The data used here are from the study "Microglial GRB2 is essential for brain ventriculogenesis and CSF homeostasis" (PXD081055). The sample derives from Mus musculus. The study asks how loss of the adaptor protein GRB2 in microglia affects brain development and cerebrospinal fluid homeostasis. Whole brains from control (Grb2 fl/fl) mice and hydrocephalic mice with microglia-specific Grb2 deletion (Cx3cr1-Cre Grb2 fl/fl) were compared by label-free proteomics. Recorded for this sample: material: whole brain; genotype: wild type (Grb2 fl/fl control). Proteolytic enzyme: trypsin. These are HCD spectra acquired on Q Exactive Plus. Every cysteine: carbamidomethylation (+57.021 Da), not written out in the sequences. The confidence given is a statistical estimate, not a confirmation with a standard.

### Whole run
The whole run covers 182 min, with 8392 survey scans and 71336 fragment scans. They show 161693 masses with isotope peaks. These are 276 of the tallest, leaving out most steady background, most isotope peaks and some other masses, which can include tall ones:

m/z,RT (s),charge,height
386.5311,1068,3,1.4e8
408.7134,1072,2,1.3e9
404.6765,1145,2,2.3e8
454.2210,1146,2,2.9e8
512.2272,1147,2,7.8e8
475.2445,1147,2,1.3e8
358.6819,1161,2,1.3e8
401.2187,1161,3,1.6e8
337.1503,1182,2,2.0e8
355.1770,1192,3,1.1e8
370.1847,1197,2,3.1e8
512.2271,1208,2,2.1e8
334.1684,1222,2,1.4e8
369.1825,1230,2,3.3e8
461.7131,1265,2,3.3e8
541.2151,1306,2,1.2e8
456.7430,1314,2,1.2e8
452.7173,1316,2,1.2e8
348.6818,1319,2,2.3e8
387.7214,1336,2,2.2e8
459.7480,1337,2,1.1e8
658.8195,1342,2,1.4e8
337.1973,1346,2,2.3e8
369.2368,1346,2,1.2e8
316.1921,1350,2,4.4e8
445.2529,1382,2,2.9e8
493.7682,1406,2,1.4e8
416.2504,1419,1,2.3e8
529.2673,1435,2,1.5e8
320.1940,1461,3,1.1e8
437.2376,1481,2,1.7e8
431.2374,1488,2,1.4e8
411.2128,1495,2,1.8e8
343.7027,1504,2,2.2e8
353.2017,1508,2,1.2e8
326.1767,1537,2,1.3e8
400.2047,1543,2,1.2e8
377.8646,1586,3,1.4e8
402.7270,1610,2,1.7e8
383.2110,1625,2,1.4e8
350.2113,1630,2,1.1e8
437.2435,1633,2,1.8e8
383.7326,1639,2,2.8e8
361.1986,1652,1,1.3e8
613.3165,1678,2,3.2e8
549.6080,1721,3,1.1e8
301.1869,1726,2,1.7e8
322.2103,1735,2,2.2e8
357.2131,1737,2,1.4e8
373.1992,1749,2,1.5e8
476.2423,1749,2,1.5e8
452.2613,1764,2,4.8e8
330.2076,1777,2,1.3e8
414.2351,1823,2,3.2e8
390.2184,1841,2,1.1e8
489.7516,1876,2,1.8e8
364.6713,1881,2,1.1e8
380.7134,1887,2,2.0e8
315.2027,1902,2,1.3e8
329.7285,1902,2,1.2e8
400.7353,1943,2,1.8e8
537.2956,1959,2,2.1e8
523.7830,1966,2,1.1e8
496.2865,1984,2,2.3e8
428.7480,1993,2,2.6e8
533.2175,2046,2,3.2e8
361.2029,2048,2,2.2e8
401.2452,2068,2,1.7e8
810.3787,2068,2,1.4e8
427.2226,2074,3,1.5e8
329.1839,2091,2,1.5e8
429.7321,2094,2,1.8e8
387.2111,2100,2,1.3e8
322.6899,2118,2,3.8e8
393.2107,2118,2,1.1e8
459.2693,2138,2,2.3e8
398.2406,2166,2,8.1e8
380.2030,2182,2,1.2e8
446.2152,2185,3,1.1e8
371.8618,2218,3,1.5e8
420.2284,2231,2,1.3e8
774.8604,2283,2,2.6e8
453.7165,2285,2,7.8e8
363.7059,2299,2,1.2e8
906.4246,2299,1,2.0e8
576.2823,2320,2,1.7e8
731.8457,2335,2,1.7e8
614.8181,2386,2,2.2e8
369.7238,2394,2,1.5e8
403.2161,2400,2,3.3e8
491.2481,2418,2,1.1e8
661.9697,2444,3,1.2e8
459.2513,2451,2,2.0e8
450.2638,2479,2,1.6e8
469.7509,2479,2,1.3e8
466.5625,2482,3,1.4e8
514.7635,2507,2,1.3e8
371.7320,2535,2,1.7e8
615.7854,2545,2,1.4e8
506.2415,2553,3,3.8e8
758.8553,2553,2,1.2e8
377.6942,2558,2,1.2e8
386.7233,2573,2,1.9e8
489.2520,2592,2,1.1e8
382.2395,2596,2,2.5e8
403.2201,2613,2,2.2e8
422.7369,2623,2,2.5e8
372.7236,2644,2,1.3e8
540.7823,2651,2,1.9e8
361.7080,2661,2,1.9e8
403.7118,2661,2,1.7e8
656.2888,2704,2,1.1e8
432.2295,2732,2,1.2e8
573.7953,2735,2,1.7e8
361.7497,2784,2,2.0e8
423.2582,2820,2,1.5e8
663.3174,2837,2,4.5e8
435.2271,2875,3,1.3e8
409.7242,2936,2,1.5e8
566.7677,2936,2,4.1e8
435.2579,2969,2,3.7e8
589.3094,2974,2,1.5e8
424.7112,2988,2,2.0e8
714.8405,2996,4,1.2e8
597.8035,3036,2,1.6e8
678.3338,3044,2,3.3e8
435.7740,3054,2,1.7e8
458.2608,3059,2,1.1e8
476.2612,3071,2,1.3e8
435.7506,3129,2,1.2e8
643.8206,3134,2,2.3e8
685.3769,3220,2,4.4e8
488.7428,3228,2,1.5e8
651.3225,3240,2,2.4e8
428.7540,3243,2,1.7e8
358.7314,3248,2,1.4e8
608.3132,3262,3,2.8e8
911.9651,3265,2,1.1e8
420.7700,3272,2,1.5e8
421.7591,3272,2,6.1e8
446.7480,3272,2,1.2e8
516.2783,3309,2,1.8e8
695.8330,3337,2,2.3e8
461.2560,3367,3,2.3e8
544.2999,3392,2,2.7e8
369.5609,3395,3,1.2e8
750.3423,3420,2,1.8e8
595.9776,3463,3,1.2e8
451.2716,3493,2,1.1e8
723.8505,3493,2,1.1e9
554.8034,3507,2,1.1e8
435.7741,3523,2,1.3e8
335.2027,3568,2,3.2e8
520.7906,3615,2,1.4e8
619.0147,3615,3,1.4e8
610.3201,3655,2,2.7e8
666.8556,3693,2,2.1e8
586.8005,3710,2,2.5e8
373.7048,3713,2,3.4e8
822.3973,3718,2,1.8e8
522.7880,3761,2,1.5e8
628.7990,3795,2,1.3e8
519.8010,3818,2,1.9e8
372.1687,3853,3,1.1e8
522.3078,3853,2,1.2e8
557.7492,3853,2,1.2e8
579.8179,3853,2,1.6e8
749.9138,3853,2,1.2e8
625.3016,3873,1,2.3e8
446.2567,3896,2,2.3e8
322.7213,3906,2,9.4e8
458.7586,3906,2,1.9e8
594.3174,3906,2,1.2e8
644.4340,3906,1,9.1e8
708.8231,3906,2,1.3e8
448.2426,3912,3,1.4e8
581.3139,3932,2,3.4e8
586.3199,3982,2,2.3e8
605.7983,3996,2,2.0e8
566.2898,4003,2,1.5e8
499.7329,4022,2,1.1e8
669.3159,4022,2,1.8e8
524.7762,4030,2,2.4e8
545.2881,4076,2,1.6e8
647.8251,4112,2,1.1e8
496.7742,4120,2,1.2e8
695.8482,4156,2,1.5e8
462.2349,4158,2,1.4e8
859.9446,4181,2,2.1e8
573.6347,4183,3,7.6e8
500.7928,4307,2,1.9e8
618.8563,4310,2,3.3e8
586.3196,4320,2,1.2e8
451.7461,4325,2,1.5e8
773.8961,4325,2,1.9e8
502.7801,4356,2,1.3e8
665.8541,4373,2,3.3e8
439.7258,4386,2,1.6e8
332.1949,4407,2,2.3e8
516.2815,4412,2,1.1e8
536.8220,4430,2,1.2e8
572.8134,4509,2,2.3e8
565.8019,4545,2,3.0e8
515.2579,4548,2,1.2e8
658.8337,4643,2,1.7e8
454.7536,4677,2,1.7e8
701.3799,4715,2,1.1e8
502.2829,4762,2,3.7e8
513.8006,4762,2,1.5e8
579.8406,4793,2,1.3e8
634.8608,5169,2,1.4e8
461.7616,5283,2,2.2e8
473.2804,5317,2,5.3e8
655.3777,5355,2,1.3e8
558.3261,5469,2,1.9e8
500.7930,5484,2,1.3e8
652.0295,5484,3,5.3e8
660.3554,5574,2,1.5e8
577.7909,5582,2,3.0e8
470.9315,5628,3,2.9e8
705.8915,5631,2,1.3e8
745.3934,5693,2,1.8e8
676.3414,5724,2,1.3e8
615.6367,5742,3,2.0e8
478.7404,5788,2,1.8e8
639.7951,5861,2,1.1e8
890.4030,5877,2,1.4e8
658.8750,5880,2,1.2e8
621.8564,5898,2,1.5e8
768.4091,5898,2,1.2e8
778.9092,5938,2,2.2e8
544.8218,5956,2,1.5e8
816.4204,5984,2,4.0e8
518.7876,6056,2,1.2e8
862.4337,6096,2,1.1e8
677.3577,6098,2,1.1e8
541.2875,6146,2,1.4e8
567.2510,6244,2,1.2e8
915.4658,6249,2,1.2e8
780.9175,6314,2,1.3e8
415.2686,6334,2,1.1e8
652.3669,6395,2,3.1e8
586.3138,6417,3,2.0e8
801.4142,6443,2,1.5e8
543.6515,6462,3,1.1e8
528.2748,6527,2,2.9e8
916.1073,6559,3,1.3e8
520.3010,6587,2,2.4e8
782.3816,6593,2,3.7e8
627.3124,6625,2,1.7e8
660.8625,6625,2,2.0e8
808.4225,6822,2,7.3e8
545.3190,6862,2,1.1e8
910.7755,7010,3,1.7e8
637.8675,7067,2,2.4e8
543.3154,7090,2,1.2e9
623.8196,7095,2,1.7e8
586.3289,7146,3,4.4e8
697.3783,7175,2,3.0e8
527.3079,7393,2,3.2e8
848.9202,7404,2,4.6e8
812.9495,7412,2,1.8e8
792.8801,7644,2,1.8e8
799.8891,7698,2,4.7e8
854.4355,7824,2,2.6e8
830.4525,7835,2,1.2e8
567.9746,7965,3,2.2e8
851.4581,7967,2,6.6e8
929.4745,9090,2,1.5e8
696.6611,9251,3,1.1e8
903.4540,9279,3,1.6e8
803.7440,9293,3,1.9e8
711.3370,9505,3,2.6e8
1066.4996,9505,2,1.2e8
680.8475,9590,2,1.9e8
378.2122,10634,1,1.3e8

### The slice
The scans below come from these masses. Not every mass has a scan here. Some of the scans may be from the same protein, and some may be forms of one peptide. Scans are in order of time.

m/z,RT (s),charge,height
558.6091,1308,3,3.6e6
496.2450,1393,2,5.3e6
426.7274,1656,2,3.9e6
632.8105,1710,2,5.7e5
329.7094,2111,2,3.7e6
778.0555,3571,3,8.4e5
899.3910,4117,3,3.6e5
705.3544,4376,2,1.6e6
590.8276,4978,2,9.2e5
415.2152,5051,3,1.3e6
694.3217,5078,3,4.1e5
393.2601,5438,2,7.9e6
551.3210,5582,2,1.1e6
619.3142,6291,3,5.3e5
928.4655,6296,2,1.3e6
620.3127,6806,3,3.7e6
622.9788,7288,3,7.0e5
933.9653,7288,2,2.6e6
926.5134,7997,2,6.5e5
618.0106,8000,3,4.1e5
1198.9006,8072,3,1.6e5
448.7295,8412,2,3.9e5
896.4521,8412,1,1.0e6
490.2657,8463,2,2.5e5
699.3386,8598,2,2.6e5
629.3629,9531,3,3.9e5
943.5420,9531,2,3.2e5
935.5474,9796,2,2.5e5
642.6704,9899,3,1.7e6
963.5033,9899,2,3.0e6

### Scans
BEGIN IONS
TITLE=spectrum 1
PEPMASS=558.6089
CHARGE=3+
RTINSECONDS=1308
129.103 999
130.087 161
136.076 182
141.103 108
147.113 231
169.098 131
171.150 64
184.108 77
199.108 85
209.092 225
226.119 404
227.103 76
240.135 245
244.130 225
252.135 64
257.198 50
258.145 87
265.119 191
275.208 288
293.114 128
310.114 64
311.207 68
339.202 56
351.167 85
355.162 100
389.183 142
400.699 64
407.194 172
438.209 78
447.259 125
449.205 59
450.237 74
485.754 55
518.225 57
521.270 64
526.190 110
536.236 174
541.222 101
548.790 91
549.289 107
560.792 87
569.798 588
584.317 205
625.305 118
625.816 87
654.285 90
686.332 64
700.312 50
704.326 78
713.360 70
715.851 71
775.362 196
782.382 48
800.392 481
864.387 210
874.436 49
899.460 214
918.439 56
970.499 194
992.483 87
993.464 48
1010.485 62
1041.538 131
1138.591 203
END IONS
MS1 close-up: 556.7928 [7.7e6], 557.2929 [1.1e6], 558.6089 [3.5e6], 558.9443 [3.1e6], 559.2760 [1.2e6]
Peptide call: DKYEPAAVSEHGDKK (prob. 99%)
From: Sodium/potassium-transporting ATPase subunit alpha-1 (Atp1a1, Q8VDN2)
Labelled peaks:
129.103 y1-H2O
130.087 y1-NH3
136.076 imm(Y)
141.103 PA-CO internal
147.113 y1
169.098 PA internal
226.119 b2-H2O
227.103 b2-NH3
240.135 PAA internal
244.130 b2
257.198 y2-H2O
258.145 AVS internal
265.119 YE-CO internal
275.208 y2
293.114 YE internal
310.114 HGD internal
339.202 PAAV internal
389.183 b3-H2O
400.699 y7²⁺
407.194 b3
438.209 HGDK internal
447.259 y4
450.237 y8²⁺
485.754 y9²⁺
518.225 b4-H2O
521.270 y10²⁺
536.236 b4
560.792 y11-H2O²⁺
569.798 y11²⁺
584.317 y5
700.312 b13²⁺
704.326 b6
713.360 y6
715.851 y13²⁺
775.362 b7
782.382 y7-H2O
800.392 y7
874.436 b8
899.460 y8
970.499 y9
1041.538 y10
1138.591 y11

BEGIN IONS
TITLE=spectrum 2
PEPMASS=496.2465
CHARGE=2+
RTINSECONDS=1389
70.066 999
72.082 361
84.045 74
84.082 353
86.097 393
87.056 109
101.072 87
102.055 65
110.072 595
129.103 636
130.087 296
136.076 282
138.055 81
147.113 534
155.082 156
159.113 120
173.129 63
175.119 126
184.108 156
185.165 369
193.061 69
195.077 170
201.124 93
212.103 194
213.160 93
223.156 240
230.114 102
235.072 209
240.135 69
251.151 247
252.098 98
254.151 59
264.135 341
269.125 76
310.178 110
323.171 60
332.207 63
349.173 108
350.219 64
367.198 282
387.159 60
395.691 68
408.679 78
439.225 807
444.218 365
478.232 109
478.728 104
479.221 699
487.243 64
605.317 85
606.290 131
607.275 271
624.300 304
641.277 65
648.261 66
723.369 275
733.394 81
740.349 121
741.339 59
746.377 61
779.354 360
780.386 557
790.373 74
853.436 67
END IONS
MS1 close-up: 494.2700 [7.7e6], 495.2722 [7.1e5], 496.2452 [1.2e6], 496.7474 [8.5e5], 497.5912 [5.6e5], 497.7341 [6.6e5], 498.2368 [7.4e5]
Peptide call: NPGVQEGYK (prob. 99%)
From: Bifunctional phosphoribosylaminoimidazole carboxylase/phosphoribosylaminoimidazole succinocarboxamide synthetase (Paics, Q9DCL9)
Labelled peaks:
70.066 imm(P)
72.082 imm(V)
84.045 imm(E-H2O)
84.082 imm(K-NH3)
87.056 a1
101.072 imm(Q)
102.055 imm(E)
129.103 y1-H2O
130.087 y1-NH3
136.076 imm(Y)
147.113 y1
155.082 PG internal
184.108 a2
195.077 b2-NH3
212.103 b2
252.098 b3-NH3
254.151 PGV internal
269.125 b3
310.178 y2
367.198 y3
439.225 y8²⁺
478.232 y4-H2O
479.221 b5-NH3
487.243 precursor-H2O²⁺
606.290 y5-H2O
624.300 y5
723.369 y6
780.386 y7

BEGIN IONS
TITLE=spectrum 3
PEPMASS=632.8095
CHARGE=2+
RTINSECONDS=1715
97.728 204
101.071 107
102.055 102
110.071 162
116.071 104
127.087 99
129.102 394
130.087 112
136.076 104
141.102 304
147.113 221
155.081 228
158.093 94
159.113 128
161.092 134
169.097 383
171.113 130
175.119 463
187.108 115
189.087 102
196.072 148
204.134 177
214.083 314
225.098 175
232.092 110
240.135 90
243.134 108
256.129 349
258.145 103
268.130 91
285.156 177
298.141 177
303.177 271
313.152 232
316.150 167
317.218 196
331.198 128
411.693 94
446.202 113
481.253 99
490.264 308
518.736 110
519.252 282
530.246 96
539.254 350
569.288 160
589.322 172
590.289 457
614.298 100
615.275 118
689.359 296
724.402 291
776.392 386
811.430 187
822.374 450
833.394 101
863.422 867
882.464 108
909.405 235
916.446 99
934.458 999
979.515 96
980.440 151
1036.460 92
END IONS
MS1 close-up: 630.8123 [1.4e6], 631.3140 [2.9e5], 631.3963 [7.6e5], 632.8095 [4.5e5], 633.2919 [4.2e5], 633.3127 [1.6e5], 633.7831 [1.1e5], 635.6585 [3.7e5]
Peptide call: GSSVASSVASEQR (prob. 99%)
From: MKIAA0297 protein (Tecpr2, Q6ZQE1)
Labelled peaks:
101.071 imm(Q)
102.055 imm(E)
158.093 y1-NH3
175.119 y1
214.083 b3-H2O
232.092 b3
240.135 SVA-H2O internal
258.145 SVA internal
303.177 y2
313.152 b4-H2O
519.252 y4
590.289 y5
689.359 y6
776.392 y7
833.394 b10
863.422 y8
916.446 y9-H2O
934.458 y9

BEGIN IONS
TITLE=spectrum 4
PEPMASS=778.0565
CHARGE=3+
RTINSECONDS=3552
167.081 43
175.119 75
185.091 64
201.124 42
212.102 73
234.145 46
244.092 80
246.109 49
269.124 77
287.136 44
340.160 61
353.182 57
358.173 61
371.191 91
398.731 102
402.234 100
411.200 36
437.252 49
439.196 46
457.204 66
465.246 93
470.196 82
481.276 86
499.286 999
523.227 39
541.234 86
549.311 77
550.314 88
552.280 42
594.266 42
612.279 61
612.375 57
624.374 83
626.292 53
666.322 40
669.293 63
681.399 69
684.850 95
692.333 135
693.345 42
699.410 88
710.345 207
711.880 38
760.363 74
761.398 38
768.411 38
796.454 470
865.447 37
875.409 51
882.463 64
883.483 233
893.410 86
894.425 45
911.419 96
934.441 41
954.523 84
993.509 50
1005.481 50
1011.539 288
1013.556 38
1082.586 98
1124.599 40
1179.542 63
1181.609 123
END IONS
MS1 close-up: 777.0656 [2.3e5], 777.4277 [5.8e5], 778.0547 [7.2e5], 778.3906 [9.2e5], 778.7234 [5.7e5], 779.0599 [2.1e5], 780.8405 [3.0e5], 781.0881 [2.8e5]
Peptide call: TGSPGGPGVGGSPGGGAAGASPSLPPSAK (prob. 99%)
From: Cytoplasmic dynein 1 light intermediate chain 1 (Dync1li1, Q8R1Q8)
Labelled peaks:
167.081 SP-H2O internal
185.091 SP internal
201.124 y2-NH3
212.102 PGG internal
246.109 b3
269.124 GGPG internal
287.136 AGAS internal
340.160 PGGGA internal
353.182 PPSA internal
398.731 y8²⁺
402.234 y4
411.200 PGGGAA internal
439.196 b6-H2O
457.204 b6
465.246 PGGPGV internal
481.276 y5-H2O
499.286 y5
612.375 y6
681.399 y7-H2O
692.333 b9-H2O
699.410 y7
710.345 b9
796.454 y8
883.483 y9
893.410 b12-H2O
911.419 b12
954.523 y10
1011.539 y11
1082.586 y12
1179.542 b16

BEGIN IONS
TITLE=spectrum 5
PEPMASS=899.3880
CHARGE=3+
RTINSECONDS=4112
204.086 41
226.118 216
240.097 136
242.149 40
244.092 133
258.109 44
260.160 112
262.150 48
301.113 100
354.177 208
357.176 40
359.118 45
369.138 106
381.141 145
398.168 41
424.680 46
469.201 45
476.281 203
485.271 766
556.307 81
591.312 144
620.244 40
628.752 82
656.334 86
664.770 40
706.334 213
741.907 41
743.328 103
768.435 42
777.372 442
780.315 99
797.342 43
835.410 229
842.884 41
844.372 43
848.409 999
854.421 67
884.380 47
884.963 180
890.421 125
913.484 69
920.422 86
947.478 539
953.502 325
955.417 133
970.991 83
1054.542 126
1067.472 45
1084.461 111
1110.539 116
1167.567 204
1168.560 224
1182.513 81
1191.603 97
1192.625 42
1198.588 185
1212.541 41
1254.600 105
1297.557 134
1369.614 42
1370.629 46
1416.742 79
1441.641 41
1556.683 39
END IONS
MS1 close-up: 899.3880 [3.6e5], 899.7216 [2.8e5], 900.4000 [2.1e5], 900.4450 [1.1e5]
Peptide call: QPGDPSNTSAEDGADSGYVAADDTLSR (prob. 99%)
From: Syntaphilin (Snph, Q80U23)
Labelled peaks:
226.118 b2
242.149 VAA internal
244.092 DGA internal
258.109 AAD internal
262.150 y2
357.176 VAAD internal
359.118 DGAD internal
381.141 b4-NH3
398.168 b4
476.281 y4
591.312 y5
706.334 y6
777.372 y7
780.315 b8-NH3
797.342 b8
848.409 y8
884.380 b9
947.478 y9
955.417 b10
1084.461 b11
1110.539 y10
1167.567 y11
1254.600 y12
1369.614 y13
1370.629 y13+i

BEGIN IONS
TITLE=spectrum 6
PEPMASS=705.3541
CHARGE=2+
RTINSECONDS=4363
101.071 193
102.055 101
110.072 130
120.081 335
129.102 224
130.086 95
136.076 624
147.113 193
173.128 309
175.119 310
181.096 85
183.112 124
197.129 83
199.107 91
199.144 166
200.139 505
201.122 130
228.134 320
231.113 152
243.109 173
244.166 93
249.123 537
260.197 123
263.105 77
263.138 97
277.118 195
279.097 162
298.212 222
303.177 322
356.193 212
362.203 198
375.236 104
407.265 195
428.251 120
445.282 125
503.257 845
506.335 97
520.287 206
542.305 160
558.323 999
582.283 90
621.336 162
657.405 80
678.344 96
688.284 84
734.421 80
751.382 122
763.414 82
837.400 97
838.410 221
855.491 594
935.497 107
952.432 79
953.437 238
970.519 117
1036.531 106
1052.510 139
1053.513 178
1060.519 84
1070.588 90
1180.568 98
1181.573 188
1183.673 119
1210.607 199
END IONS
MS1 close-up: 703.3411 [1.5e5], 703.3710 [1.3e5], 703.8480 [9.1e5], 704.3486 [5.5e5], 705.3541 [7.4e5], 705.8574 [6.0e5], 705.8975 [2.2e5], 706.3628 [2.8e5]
Peptide call: EFYDPTVPVSQK (prob. 99%)
From: Claudin-5 (Cldn5, O54942)
Labelled peaks:
101.071 imm(Q)
102.055 a1
120.081 imm(F)
129.102 y1-H2O
130.086 y1-NH3
136.076 imm(Y)
147.113 y1
249.123 a2
277.118 b2
362.203 y3
428.251 y8²⁺
558.323 y5
855.491 y8
970.519 y9

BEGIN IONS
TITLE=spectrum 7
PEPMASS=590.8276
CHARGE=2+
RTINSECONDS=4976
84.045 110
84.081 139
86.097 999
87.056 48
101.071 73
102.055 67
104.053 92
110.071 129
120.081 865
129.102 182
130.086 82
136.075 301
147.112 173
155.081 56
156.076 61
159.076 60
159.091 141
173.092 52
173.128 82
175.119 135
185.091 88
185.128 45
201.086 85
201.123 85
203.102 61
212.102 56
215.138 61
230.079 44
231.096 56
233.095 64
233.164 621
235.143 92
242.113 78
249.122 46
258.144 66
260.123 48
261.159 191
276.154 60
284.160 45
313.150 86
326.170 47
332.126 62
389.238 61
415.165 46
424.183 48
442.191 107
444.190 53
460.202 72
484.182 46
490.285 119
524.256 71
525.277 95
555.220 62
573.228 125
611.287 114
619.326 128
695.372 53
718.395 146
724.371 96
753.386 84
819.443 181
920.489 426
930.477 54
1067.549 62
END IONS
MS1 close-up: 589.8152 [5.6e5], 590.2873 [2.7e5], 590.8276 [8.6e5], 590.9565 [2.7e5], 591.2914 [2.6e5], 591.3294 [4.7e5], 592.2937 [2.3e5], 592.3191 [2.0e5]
Peptide call: LFTTVETLEK (prob. 99%)
From: Ubiquitin carboxyl-terminal hydrolase 11 (Usp11, Q99K46)
Labelled peaks:
84.045 imm(E-H2O)
84.081 imm(K-NH3)
86.097 imm(L/I)
102.055 imm(E)
120.081 imm(F)
129.102 y1-H2O
130.086 y1-NH3
147.112 y1
173.128 TV-CO internal
185.091 TT-H2O internal
201.123 TV internal
203.102 TT internal
215.138 TL internal
231.096 ET internal
233.164 a2
249.122 FT internal
258.144 y2-H2O
261.159 b2
276.154 y2
389.238 y3
490.285 y4
525.277 y9-H2O²⁺
619.326 y5
718.395 y6
819.443 y7
920.489 y8
1067.549 y9

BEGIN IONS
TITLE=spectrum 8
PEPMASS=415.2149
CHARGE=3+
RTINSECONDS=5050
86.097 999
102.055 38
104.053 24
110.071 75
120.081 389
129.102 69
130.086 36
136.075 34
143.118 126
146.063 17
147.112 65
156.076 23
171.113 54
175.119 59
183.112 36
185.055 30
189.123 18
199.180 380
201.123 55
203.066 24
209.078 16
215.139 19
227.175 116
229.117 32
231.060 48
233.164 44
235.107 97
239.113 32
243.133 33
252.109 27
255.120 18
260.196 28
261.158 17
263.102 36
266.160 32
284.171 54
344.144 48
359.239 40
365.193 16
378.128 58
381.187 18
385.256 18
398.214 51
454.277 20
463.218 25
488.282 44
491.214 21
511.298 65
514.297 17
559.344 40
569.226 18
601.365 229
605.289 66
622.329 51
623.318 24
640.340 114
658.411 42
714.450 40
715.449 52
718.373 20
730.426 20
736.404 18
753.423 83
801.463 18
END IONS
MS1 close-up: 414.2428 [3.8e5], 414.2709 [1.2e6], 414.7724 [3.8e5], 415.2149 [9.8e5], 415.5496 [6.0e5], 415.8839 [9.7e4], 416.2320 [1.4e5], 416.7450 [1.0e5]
Peptide call: LDDFLELNHK (prob. 99%)
From: Ubiquitin-like domain-containing CTD phosphatase 1 (Ublcp1, Q8BGR9)
Labelled peaks:
86.097 imm(L/I)
102.055 imm(E)
110.071 imm(H)
120.081 imm(F)
129.102 y1-H2O
130.086 y1-NH3
147.112 y1
201.123 a2
203.066 DD-CO internal
215.139 LE-CO internal
229.117 b2
231.060 DD internal
233.164 FL-CO internal
235.107 DF-CO internal
243.133 LE internal
252.109 NH internal
261.158 FL internal
263.102 DF internal
266.160 y2-H2O
284.171 y2
344.144 b3
365.193 LNH internal
378.128 DDF internal
381.187 y3-NH3
398.214 y3
463.218 a4
491.214 b4
511.298 y4
622.329 y5-H2O
623.318 y5-NH3
640.340 y5
736.404 y6-NH3
753.423 y6

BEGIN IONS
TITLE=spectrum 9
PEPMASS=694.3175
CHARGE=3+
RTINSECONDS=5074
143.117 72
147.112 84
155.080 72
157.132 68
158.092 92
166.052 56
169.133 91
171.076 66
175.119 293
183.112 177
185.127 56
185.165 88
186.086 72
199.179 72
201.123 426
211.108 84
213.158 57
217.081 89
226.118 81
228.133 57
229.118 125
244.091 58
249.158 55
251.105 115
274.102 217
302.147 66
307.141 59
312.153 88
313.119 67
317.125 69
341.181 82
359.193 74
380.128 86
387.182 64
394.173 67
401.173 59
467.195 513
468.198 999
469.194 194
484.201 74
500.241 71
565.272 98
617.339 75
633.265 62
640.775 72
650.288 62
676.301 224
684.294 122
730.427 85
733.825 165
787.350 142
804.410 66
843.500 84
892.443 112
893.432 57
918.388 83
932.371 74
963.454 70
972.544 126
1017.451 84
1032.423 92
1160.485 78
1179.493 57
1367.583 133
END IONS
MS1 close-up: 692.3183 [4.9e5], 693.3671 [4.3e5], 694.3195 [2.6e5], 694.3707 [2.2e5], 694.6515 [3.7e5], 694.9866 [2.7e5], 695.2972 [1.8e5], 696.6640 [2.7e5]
Peptide call: EVTDGIVSTFNMHQQSCK (prob. 99%)
From: Neuron navigator 1 (Nav1, Q8CH77)
Labelled peaks:
147.112 y1
201.123 a2
211.108 b2-H2O
229.118 b2
274.102 TDG internal
307.141 y2
312.153 b3-H2O
387.182 TDGI internal
394.173 y3
484.201 b5-H2O
633.265 y5-NH3
640.775 y10²⁺
650.288 y5
684.294 y11²⁺
733.825 y12²⁺
787.350 y6
918.388 y7
1032.423 y8
1179.493 y9
1367.583 y11

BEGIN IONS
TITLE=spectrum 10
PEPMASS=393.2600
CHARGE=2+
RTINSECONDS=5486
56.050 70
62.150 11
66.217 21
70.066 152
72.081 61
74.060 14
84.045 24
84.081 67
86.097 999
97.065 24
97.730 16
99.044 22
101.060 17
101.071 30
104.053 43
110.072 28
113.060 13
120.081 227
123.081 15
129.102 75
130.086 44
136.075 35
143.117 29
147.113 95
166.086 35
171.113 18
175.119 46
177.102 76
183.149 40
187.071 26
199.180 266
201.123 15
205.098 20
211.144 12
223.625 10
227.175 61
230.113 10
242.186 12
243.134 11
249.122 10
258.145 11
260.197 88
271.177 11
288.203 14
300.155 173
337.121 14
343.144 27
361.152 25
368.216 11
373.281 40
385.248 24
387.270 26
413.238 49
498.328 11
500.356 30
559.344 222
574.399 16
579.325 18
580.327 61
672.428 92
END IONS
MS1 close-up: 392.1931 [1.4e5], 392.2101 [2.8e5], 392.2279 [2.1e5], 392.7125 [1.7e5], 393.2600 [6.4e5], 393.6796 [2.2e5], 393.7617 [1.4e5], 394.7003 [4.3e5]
Peptide call: LLGELLK (prob. 50%); alternatively IIGELLK (prob. 50%)
From: T-complex protein 1 subunit zeta (Cct6a, P80317) (or a close relative)
Labelled peaks (first sequence):
84.045 imm(E-H2O)
84.081 imm(K-NH3)
86.097 imm(L/I)
129.102 y1-H2O
130.086 y1-NH3
143.117 LG-CO internal
147.113 y1
171.113 LG internal
187.071 GE internal
199.180 a2
227.175 b2
242.186 y2-H2O
243.134 EL internal
260.197 y2
300.155 LGE internal
373.281 y3
413.238 b4
559.344 y5
672.428 y6

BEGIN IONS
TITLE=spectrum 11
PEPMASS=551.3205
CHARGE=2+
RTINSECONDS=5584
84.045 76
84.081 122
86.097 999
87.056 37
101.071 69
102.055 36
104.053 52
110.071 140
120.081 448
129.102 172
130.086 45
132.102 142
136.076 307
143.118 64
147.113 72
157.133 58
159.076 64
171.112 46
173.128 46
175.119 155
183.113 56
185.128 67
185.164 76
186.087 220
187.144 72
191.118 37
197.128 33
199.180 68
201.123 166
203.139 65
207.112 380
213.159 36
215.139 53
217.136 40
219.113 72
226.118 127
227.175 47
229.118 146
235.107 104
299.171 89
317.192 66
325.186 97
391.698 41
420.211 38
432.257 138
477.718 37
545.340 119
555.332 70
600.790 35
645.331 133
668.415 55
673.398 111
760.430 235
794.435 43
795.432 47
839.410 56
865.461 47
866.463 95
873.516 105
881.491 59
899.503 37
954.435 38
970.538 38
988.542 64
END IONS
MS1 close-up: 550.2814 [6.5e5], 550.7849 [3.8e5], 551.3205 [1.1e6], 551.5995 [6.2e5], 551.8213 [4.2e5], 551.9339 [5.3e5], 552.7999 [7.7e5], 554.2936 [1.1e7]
Peptide call: LDLSQLGTVR (prob. 90%)
From: MKIAA0297 protein (Tecpr2, Q6ZQE1)
Labelled peaks:
84.045 imm(Q-NH3)
86.097 imm(L/I)
101.071 imm(Q)
175.119 y1
201.123 a2
229.118 b2
299.171 QLG internal
432.257 y4
545.340 y5
673.398 y6
760.430 y7
873.516 y8
970.538 y9-H2O
988.542 y9
Looks chimeric with: AYFAVFDGHGGVDAAR [z=3] - b2 235.107, y3 317.192, y7 645.331, y9 839.410, y10 954.435

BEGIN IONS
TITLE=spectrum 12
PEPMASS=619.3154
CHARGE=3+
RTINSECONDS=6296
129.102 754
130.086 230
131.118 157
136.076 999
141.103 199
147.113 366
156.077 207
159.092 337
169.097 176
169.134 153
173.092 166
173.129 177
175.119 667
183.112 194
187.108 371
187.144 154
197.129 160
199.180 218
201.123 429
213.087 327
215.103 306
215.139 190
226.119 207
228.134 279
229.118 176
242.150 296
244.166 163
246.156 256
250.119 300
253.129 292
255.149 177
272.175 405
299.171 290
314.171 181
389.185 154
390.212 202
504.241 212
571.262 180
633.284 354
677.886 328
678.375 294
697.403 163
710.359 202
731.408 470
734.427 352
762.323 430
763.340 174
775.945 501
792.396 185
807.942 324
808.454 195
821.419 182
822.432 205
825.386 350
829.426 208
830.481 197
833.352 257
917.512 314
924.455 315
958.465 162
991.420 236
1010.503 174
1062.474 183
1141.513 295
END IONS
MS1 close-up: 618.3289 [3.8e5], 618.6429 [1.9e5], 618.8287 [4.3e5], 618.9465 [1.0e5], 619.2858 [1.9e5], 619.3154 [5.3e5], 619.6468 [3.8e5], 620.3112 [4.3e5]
Peptide call: WLLQGVPAGTAEEEEAR (prob. 90%)
From: Isoform 7 of PALM2-AKAP2 fusion protein (Pakap, O54931-7) (or a close relative)
Labelled peaks:
159.092 imm(W)
175.119 y1
226.119 PAG internal
246.156 y2
272.175 a2
299.171 LQG internal
504.241 y4
571.262 y11-H2O²⁺
633.284 y5
697.403 b6
762.323 y6
1062.474 y10
1141.513 y11-H2O

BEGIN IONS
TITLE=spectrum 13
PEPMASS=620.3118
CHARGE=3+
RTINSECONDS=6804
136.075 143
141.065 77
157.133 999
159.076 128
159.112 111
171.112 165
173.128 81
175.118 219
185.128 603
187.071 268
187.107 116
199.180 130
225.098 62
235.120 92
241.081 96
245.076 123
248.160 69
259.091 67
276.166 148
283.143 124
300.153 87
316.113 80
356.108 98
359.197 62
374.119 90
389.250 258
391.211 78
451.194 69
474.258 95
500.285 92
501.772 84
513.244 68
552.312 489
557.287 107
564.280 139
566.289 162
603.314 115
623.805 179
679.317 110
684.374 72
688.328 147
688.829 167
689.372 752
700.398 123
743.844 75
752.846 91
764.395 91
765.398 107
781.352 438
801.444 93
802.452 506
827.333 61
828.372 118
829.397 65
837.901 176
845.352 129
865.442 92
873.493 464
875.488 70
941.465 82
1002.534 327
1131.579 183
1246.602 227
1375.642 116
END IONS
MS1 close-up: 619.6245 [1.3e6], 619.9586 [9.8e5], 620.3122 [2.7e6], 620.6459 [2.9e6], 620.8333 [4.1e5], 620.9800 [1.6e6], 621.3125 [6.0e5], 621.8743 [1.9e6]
Peptide call: ALLGEEDEEALHYLTR (prob. 99%)
From: Protein SET (Set, Q9EQU5)
Labelled peaks:
136.075 imm(Y)
157.133 a2
159.076 GE-CO internal
171.112 LG internal
175.118 y1
185.128 b2
187.071 GE internal
241.081 EE-H2O internal
245.076 ED internal
259.091 EE internal
276.166 y2
300.153 LGE internal
316.113 GEE internal
356.108 EED-H2O internal
374.119 EED internal
389.250 y3
501.772 y8²⁺
552.312 y4
557.287 y9-H2O²⁺
566.289 y9²⁺
623.805 y10²⁺
679.317 y11-H2O²⁺
688.328 y11²⁺
688.829 y11²⁺+i
689.372 y5
743.844 y12-H2O²⁺
752.846 y12²⁺
781.352 y13²⁺
802.452 y6
837.901 y14²⁺
873.493 y7
1002.534 y8
1131.579 y9
1246.602 y10
1375.642 y11

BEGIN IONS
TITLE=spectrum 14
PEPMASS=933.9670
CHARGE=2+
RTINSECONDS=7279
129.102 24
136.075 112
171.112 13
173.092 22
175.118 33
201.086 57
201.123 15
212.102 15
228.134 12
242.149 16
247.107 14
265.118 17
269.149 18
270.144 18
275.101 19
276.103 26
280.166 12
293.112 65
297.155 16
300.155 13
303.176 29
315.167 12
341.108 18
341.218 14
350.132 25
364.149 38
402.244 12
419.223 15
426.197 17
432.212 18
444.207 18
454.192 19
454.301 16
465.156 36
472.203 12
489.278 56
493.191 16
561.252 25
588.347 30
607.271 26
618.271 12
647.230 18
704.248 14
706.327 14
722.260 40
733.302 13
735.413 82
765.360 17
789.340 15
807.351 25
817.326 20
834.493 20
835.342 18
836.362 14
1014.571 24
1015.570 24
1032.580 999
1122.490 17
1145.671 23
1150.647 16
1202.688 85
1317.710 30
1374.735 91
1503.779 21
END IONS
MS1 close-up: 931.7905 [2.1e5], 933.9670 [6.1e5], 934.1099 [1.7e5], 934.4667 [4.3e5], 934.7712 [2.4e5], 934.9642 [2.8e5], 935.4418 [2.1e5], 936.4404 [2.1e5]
Peptide call: AEYEGDGIPTVFVSVAGR (prob. 99%)
From: Bifunctional phosphoribosylaminoimidazole carboxylase/phosphoribosylaminoimidazole succinocarboxamide synthetase (Paics, Q9DCL9)
Labelled peaks:
136.075 imm(Y)
171.112 GI internal
173.092 a2
175.118 y1
201.086 b2
201.123 TV internal
228.134 VAG internal
265.118 EY-CO internal
275.101 EY-H2O internal
293.112 EY internal
303.176 y3
315.167 SVAG internal
350.132 YEG internal
364.149 b3
402.244 y4
489.278 y5
493.191 b4
588.347 y6
647.230 b6-H2O
704.248 b7-H2O
722.260 b7
735.413 y7
807.351 a8
817.326 b8-H2O
835.342 b8
1014.571 y10-H2O
1015.570 y10-H2O+i
1032.580 y10
1145.671 y11
1202.688 y12
1317.710 y13
1374.735 y14
1503.779 y15

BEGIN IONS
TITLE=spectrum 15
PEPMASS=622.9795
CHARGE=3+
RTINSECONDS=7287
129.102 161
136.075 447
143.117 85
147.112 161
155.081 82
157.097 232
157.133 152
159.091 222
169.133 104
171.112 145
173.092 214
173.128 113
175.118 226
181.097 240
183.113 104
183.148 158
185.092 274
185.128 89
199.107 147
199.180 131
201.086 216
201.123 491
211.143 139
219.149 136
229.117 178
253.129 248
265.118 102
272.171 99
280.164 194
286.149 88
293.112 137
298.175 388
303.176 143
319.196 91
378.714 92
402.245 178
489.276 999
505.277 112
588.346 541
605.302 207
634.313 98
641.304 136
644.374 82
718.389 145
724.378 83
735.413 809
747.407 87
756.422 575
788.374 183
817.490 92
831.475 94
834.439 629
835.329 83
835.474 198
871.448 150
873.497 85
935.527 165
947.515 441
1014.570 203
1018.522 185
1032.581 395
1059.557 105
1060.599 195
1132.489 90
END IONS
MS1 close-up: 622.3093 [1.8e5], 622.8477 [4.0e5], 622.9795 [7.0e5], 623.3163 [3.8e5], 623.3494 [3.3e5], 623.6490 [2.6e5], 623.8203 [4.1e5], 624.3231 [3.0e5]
Same neutral mass as scan 14, in a different charge state and at about the same time. Recurring here: scan 14's b2, y1, y3, y4, y5, y6, y7 and y10.
Peptide call: AEYEGDGIPTVFVSVAGR (prob. 99%)
From: Bifunctional phosphoribosylaminoimidazole carboxylase/phosphoribosylaminoimidazole succinocarboxamide synthetase (Paics, Q9DCL9)
Labelled peaks:
136.075 imm(Y)
173.092 a2
175.118 y1
201.086 b2
280.164 PTV-H2O internal
286.149 y3-NH3
298.175 PTV internal
303.176 y3
402.245 y4
489.276 y5
588.346 y6
718.389 y7-NH3
735.413 y7
935.527 y9
1014.570 y10-H2O
1032.581 y10

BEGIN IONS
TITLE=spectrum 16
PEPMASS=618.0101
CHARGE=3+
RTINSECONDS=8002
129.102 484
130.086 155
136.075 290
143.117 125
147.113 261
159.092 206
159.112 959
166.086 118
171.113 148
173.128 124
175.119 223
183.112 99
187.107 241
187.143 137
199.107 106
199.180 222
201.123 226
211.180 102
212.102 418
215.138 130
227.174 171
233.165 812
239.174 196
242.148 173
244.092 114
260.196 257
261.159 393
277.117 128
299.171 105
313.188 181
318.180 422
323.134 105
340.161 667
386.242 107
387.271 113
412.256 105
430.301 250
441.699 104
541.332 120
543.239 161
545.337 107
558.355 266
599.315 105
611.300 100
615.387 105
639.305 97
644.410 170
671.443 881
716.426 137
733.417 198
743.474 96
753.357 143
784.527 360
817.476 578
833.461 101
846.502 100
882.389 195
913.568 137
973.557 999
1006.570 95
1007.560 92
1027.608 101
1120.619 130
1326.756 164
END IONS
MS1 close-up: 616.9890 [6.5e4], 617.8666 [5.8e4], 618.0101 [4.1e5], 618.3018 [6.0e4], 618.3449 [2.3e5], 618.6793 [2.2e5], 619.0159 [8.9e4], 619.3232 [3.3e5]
Peptide call: SVPNQPTTNEILQAVLK (prob. 99%)
From: Proteasome adapter and scaffold protein ECM29 (Ecpas, Q6PDI5)
Labelled peaks:
129.102 y1-H2O
130.086 y1-NH3
147.113 y1
159.112 a2
187.107 b2
260.196 y2
299.171 QAV internal
313.188 LQA internal
340.161 PNQ internal
412.256 LQAV internal
430.301 y4
541.332 y5-NH3
543.239 PTTNE internal
558.355 y5
639.305 PNQPTT internal
671.443 y6
784.527 y7
833.461 y15²⁺
913.568 y8
1027.608 y9
1326.756 y12

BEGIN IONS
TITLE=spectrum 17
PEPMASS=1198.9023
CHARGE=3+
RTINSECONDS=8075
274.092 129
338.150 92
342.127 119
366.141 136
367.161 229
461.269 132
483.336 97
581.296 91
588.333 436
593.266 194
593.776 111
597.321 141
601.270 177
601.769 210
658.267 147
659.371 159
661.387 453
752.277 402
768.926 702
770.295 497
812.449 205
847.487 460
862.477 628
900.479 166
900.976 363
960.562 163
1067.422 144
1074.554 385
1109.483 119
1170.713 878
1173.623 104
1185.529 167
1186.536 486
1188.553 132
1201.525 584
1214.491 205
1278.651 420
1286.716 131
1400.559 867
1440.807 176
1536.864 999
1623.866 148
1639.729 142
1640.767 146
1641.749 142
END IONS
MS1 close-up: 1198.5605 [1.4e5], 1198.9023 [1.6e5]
Peptide call: EAHESSEPEAFGEPASEGESPGPDPLLSVSLGGLSK at M+1 (prob. 90%)
From: Serine/threonine-protein kinase LMTK1 (Aatk, Q80YE4)
Labelled peaks:
338.150 b3
367.161 PGPD internal
461.269 y5
661.387 y7
752.277 b7-H2O
768.926 y16²⁺
770.295 b7
812.449 y17²⁺
847.487 y9
960.562 y10
1067.422 b10
1170.713 y12
1214.491 b11
1400.559 b13
1536.864 y16
1623.866 y17

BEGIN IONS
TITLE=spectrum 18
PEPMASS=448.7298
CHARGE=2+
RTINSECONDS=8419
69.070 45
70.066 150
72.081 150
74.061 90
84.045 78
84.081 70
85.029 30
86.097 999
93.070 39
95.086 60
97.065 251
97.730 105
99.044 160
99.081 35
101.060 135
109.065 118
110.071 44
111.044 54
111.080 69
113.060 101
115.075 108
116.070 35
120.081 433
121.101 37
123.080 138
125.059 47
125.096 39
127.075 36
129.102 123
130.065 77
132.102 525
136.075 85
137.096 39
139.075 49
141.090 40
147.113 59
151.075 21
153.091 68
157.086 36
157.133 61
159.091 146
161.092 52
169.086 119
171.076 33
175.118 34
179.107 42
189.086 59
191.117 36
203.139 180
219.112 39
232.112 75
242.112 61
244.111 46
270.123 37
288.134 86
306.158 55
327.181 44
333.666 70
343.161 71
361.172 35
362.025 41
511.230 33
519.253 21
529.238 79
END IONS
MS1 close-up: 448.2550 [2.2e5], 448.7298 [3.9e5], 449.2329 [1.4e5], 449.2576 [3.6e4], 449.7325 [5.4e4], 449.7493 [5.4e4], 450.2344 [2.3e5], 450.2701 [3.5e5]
Peptide call: TSATWFAL (prob. 95%)
From: Sodium/potassium-transporting ATPase subunit alpha-1 (Atp1a1, Q8VDN2)
Labelled peaks:
74.061 a1
86.097 imm(L/I)
120.081 imm(F)
132.102 y1
159.091 imm(W)
161.092 a2
171.076 b2-H2O
189.086 b2
191.117 FA-CO internal
203.139 y2
219.112 FA internal
242.112 b3-H2O
270.123 TW-H2O internal
288.134 TW internal
343.161 b4-H2O
361.172 b4
529.238 b5-H2O

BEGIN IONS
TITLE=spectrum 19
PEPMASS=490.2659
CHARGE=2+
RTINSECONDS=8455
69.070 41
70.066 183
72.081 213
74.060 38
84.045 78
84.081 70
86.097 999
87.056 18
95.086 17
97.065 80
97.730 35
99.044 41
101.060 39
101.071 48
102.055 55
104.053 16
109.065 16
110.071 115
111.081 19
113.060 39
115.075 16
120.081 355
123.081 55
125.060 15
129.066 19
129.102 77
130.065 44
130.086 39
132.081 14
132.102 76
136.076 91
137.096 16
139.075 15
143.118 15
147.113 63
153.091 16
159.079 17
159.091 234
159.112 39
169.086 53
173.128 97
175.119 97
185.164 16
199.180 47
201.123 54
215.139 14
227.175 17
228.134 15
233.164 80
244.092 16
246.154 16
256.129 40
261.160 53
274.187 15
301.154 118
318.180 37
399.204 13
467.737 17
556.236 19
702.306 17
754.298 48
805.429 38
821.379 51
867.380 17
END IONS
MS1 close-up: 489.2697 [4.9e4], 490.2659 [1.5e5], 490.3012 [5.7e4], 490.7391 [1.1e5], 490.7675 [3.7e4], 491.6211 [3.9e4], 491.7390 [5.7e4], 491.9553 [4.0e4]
Peptide call: no reliable match

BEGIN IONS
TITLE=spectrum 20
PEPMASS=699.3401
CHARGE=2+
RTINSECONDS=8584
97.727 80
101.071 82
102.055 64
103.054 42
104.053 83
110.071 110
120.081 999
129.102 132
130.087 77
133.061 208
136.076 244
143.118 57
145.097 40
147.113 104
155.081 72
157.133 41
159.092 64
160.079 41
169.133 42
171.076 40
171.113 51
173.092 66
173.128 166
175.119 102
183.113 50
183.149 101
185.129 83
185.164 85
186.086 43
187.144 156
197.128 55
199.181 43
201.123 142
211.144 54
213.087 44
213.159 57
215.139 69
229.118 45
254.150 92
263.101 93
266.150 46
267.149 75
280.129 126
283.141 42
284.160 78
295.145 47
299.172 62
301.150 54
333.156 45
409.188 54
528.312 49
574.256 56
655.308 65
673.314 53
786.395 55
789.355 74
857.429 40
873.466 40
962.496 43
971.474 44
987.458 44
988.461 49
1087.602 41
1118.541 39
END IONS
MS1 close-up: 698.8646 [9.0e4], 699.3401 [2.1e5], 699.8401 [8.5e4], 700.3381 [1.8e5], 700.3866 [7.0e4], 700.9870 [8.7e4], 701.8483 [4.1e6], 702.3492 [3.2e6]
Peptide call: AGATSEGVLANFFN (prob. 99%)
From: Cytoplasmic dynein 1 light intermediate chain 1 (Dync1li1, Q8R1Q8)
Labelled peaks:
101.071 a2
102.055 imm(E)
120.081 imm(F)
133.061 y1
263.101 y2-NH3
280.129 y2
283.141 b4-H2O
299.172 LAN internal
301.150 b4
333.156 ANF internal
409.188 y3-H2O
655.308 b8-H2O
673.314 b8
786.395 b9
857.429 b10
971.474 b11
1118.541 b12

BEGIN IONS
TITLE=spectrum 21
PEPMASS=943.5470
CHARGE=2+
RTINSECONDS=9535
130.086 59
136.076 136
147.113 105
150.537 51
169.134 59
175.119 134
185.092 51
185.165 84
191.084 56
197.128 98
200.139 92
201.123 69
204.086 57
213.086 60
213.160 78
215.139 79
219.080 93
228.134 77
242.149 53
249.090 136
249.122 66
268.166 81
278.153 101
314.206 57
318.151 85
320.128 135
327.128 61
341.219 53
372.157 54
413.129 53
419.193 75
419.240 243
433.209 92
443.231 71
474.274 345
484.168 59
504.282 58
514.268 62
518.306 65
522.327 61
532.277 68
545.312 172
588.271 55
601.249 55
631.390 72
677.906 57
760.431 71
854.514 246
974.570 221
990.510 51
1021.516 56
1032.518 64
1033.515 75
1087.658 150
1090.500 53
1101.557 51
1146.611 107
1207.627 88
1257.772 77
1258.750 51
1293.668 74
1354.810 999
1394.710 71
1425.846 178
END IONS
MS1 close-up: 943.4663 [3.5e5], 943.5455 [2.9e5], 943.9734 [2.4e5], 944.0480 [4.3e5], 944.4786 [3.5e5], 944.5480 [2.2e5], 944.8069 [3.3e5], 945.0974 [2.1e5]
Peptide call: VLTM(+15.99)APGLITLEIVPFR (prob. 99%)
From: Bifunctional 3'-phosphoadenosine 5'-phosphosulfate synthase 1 (Papss1, Q60967)
Labelled peaks:
169.134 VP-CO internal
175.119 y1
185.165 a2
191.084 M(+15.99)A-CO internal
197.128 VP internal
213.160 b2
215.139 LT internal
219.080 M(+15.99)A internal
249.090 TM(+15.99) internal
268.166 PGL internal
314.206 b3
320.128 TM(+15.99)A internal
419.240 y3
433.209 LTM(+15.99)A internal
443.231 b4-H2O
504.282 a5
514.268 b5-H2O
518.306 y4
532.277 b5
631.390 y5
677.906 y12²⁺
760.431 y6
974.570 y8
1087.658 y9
1257.772 y11
1354.810 y12
1425.846 y13

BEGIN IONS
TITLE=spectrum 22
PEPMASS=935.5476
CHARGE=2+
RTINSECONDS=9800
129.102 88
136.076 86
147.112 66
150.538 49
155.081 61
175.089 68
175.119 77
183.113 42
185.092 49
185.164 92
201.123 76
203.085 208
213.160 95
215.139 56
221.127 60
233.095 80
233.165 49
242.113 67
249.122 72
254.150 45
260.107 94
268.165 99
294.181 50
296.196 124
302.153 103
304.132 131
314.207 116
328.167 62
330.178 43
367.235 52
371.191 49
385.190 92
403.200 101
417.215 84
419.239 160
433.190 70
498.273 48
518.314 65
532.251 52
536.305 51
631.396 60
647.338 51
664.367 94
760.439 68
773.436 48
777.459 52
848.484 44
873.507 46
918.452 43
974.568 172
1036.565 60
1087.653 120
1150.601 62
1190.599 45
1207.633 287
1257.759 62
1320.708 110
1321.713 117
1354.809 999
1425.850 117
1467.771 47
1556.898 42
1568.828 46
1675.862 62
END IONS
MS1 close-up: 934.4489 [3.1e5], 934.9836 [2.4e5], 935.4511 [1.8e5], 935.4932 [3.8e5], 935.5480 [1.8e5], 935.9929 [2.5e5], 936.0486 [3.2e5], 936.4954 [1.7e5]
Compared with scan 21, the neutral mass is about 16.00 Da lighter. The peaks in common include scan 21's y4, y5, y6, y8, y9, y11, y12 and y13.
Peptide call: VLTMAPGLITLEIVPFR (prob. 99%)
From: Bifunctional 3'-phosphoadenosine 5'-phosphosulfate synthase 1 (Papss1, Q60967)
Labelled peaks:
155.081 PG internal
175.089 MA-CO internal
175.119 y1
185.164 a2
203.085 MA internal
213.160 b2
215.139 LT internal
233.095 TM internal
268.165 PGL internal
296.196 b3-H2O
304.132 TMA internal
314.207 b3
417.215 LTMA internal
419.239 y3
498.273 b5-H2O
518.314 y4
631.396 y5
760.439 y6
873.507 y7
974.568 y8
1087.653 y9
1257.759 y11
1354.809 y12
1425.850 y13
1556.898 y14

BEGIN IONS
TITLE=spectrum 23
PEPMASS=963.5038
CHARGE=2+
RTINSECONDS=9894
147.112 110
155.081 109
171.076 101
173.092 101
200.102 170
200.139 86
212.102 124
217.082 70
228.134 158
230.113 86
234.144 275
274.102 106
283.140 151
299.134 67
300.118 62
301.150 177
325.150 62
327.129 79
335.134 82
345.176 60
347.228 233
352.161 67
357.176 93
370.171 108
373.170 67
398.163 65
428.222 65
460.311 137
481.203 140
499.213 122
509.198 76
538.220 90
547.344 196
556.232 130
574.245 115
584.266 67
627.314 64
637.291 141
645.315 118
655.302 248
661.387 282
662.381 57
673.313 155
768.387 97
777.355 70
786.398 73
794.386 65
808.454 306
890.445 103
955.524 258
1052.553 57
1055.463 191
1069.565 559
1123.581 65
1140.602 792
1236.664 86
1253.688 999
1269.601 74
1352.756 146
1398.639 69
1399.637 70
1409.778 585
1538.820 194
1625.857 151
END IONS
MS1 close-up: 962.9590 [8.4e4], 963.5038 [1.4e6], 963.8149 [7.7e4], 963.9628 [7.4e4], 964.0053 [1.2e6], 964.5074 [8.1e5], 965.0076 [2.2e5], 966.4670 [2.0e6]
Relative to scan 20, the neutral mass is about 528.33 Da heavier. Shared peaks include scan 20's b4, b8 and b9. Moved by the same mass: that scan's y1 to 661.387 (y6 here), y2 to 808.454 (y7 here).
Peptide call: AGATSEGVLANFFNSLLSK (prob. 99%)
From: Cytoplasmic dynein 1 light intermediate chain 1 (Dync1li1, Q8R1Q8)
Labelled peaks:
147.112 y1
155.081 AT-H2O internal
173.092 AT internal
200.102 b3
212.102 GAT-H2O internal
217.082 SE internal
230.113 GAT internal
234.144 y2
274.102 SEG internal
283.140 b4-H2O
301.150 b4
347.228 y3
370.171 b5-H2O
373.170 SEGV internal
460.311 y4
499.213 b6-H2O
547.344 y5
556.232 b7-H2O
574.245 b7
645.315 a8
655.302 b8-H2O
661.387 y6
673.313 b8
768.387 b9-H2O
786.398 b9
808.454 y7
955.524 y8
1069.565 y9
1123.581 y10-NH3
1140.602 y10
1236.664 y11-NH3
1253.688 y11
1352.756 y12
1409.778 y13
1538.820 y14
1625.857 y15
Looks chimeric with: NLEAVETLGSTSTICSDK [z=2] - b2 228.134, b3 357.176, y4 509.198, y10 1055.463, y12 1269.601, y13 1398.639

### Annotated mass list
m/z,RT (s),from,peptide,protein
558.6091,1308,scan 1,DKYEPAAVSEHGDKK,Atp1a1
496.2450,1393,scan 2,NPGVQEGYK,Paics
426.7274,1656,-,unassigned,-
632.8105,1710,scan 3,GSSVASSVASEQR,Tecpr2
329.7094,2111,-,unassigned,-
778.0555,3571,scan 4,TGSPGGPGVGGSPGGGAAGASPSLPPSAK,Dync1li1
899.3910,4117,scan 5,QPGDPSNTSAEDGADSGYVAADDTLSR,Snph
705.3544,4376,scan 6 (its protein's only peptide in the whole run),EFYDPTVPVSQK,Cldn5 (rests on one peptide)
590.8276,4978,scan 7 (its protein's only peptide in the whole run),LFTTVETLEK,Usp11 (rests on one peptide)
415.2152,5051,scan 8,LDDFLELNHK,Ublcp1
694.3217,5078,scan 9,EVTDGIVSTFNMHQQSCK,Nav1
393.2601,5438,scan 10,LLGELLK (I or L uncertain),Cct6a (or a close relative)
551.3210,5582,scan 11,LDLSQLGTVR,Tecpr2
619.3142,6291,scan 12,WLLQGVPAGTAEEEEAR,Pakap (or a close relative)
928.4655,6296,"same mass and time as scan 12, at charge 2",WLLQGVPAGTAEEEEAR,Pakap (or a close relative)
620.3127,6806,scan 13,ALLGEEDEEALHYLTR,Set
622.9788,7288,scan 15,AEYEGDGIPTVFVSVAGR,Paics
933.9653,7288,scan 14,AEYEGDGIPTVFVSVAGR,Paics
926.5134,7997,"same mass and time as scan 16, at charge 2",SVPNQPTTNEILQAVLK,Ecpas
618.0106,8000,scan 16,SVPNQPTTNEILQAVLK,Ecpas
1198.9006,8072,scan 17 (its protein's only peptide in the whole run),EAHESSEPEAFGEPASEGESPGPDPLLSVSLGGLSK at M+1,Aatk (rests on one peptide)
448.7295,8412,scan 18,TSATWFAL,Atp1a1
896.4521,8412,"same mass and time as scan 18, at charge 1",TSATWFAL,Atp1a1
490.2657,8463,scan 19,unassigned,-
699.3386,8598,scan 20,AGATSEGVLANFFN,Dync1li1
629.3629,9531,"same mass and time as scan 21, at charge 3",VLTM(+15.99)APGLITLEIVPFR,Papss1
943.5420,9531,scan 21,VLTM(+15.99)APGLITLEIVPFR,Papss1
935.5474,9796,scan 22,VLTMAPGLITLEIVPFR,Papss1
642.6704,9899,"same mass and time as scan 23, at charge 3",AGATSEGVLANFFNSLLSK,Dync1li1
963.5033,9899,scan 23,AGATSEGVLANFFNSLLSK,Dync1li1

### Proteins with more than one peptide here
- Scans 1 and 18: 2 peptides of Sodium/potassium-transporting ATPase subunit alpha-1 (Atp1a1, Q8VDN2). These scans cover residues 8-22 and 414-421 of its 1023 residues.
- Scans 2, 14 and 15: 2 peptides of Bifunctional phosphoribosylaminoimidazole carboxylase/phosphoribosylaminoimidazole succinocarboxamide synthetase (Paics, Q9DCL9). These scans cover residues 112-120 and 314-331 of its 425 residues.
- Scans 3 and 11: 2 peptides of MKIAA0297 protein (Tecpr2, Q6ZQE1). These scans cover residues 403-415 and 1229-1238 of its 1431 residues.
- Scans 4, 20 and 23: 3 peptides of Cytoplasmic dynein 1 light intermediate chain 1 (Dync1li1, Q8R1Q8). These scans cover residues 436-454 and 456-484 of its 523 residues.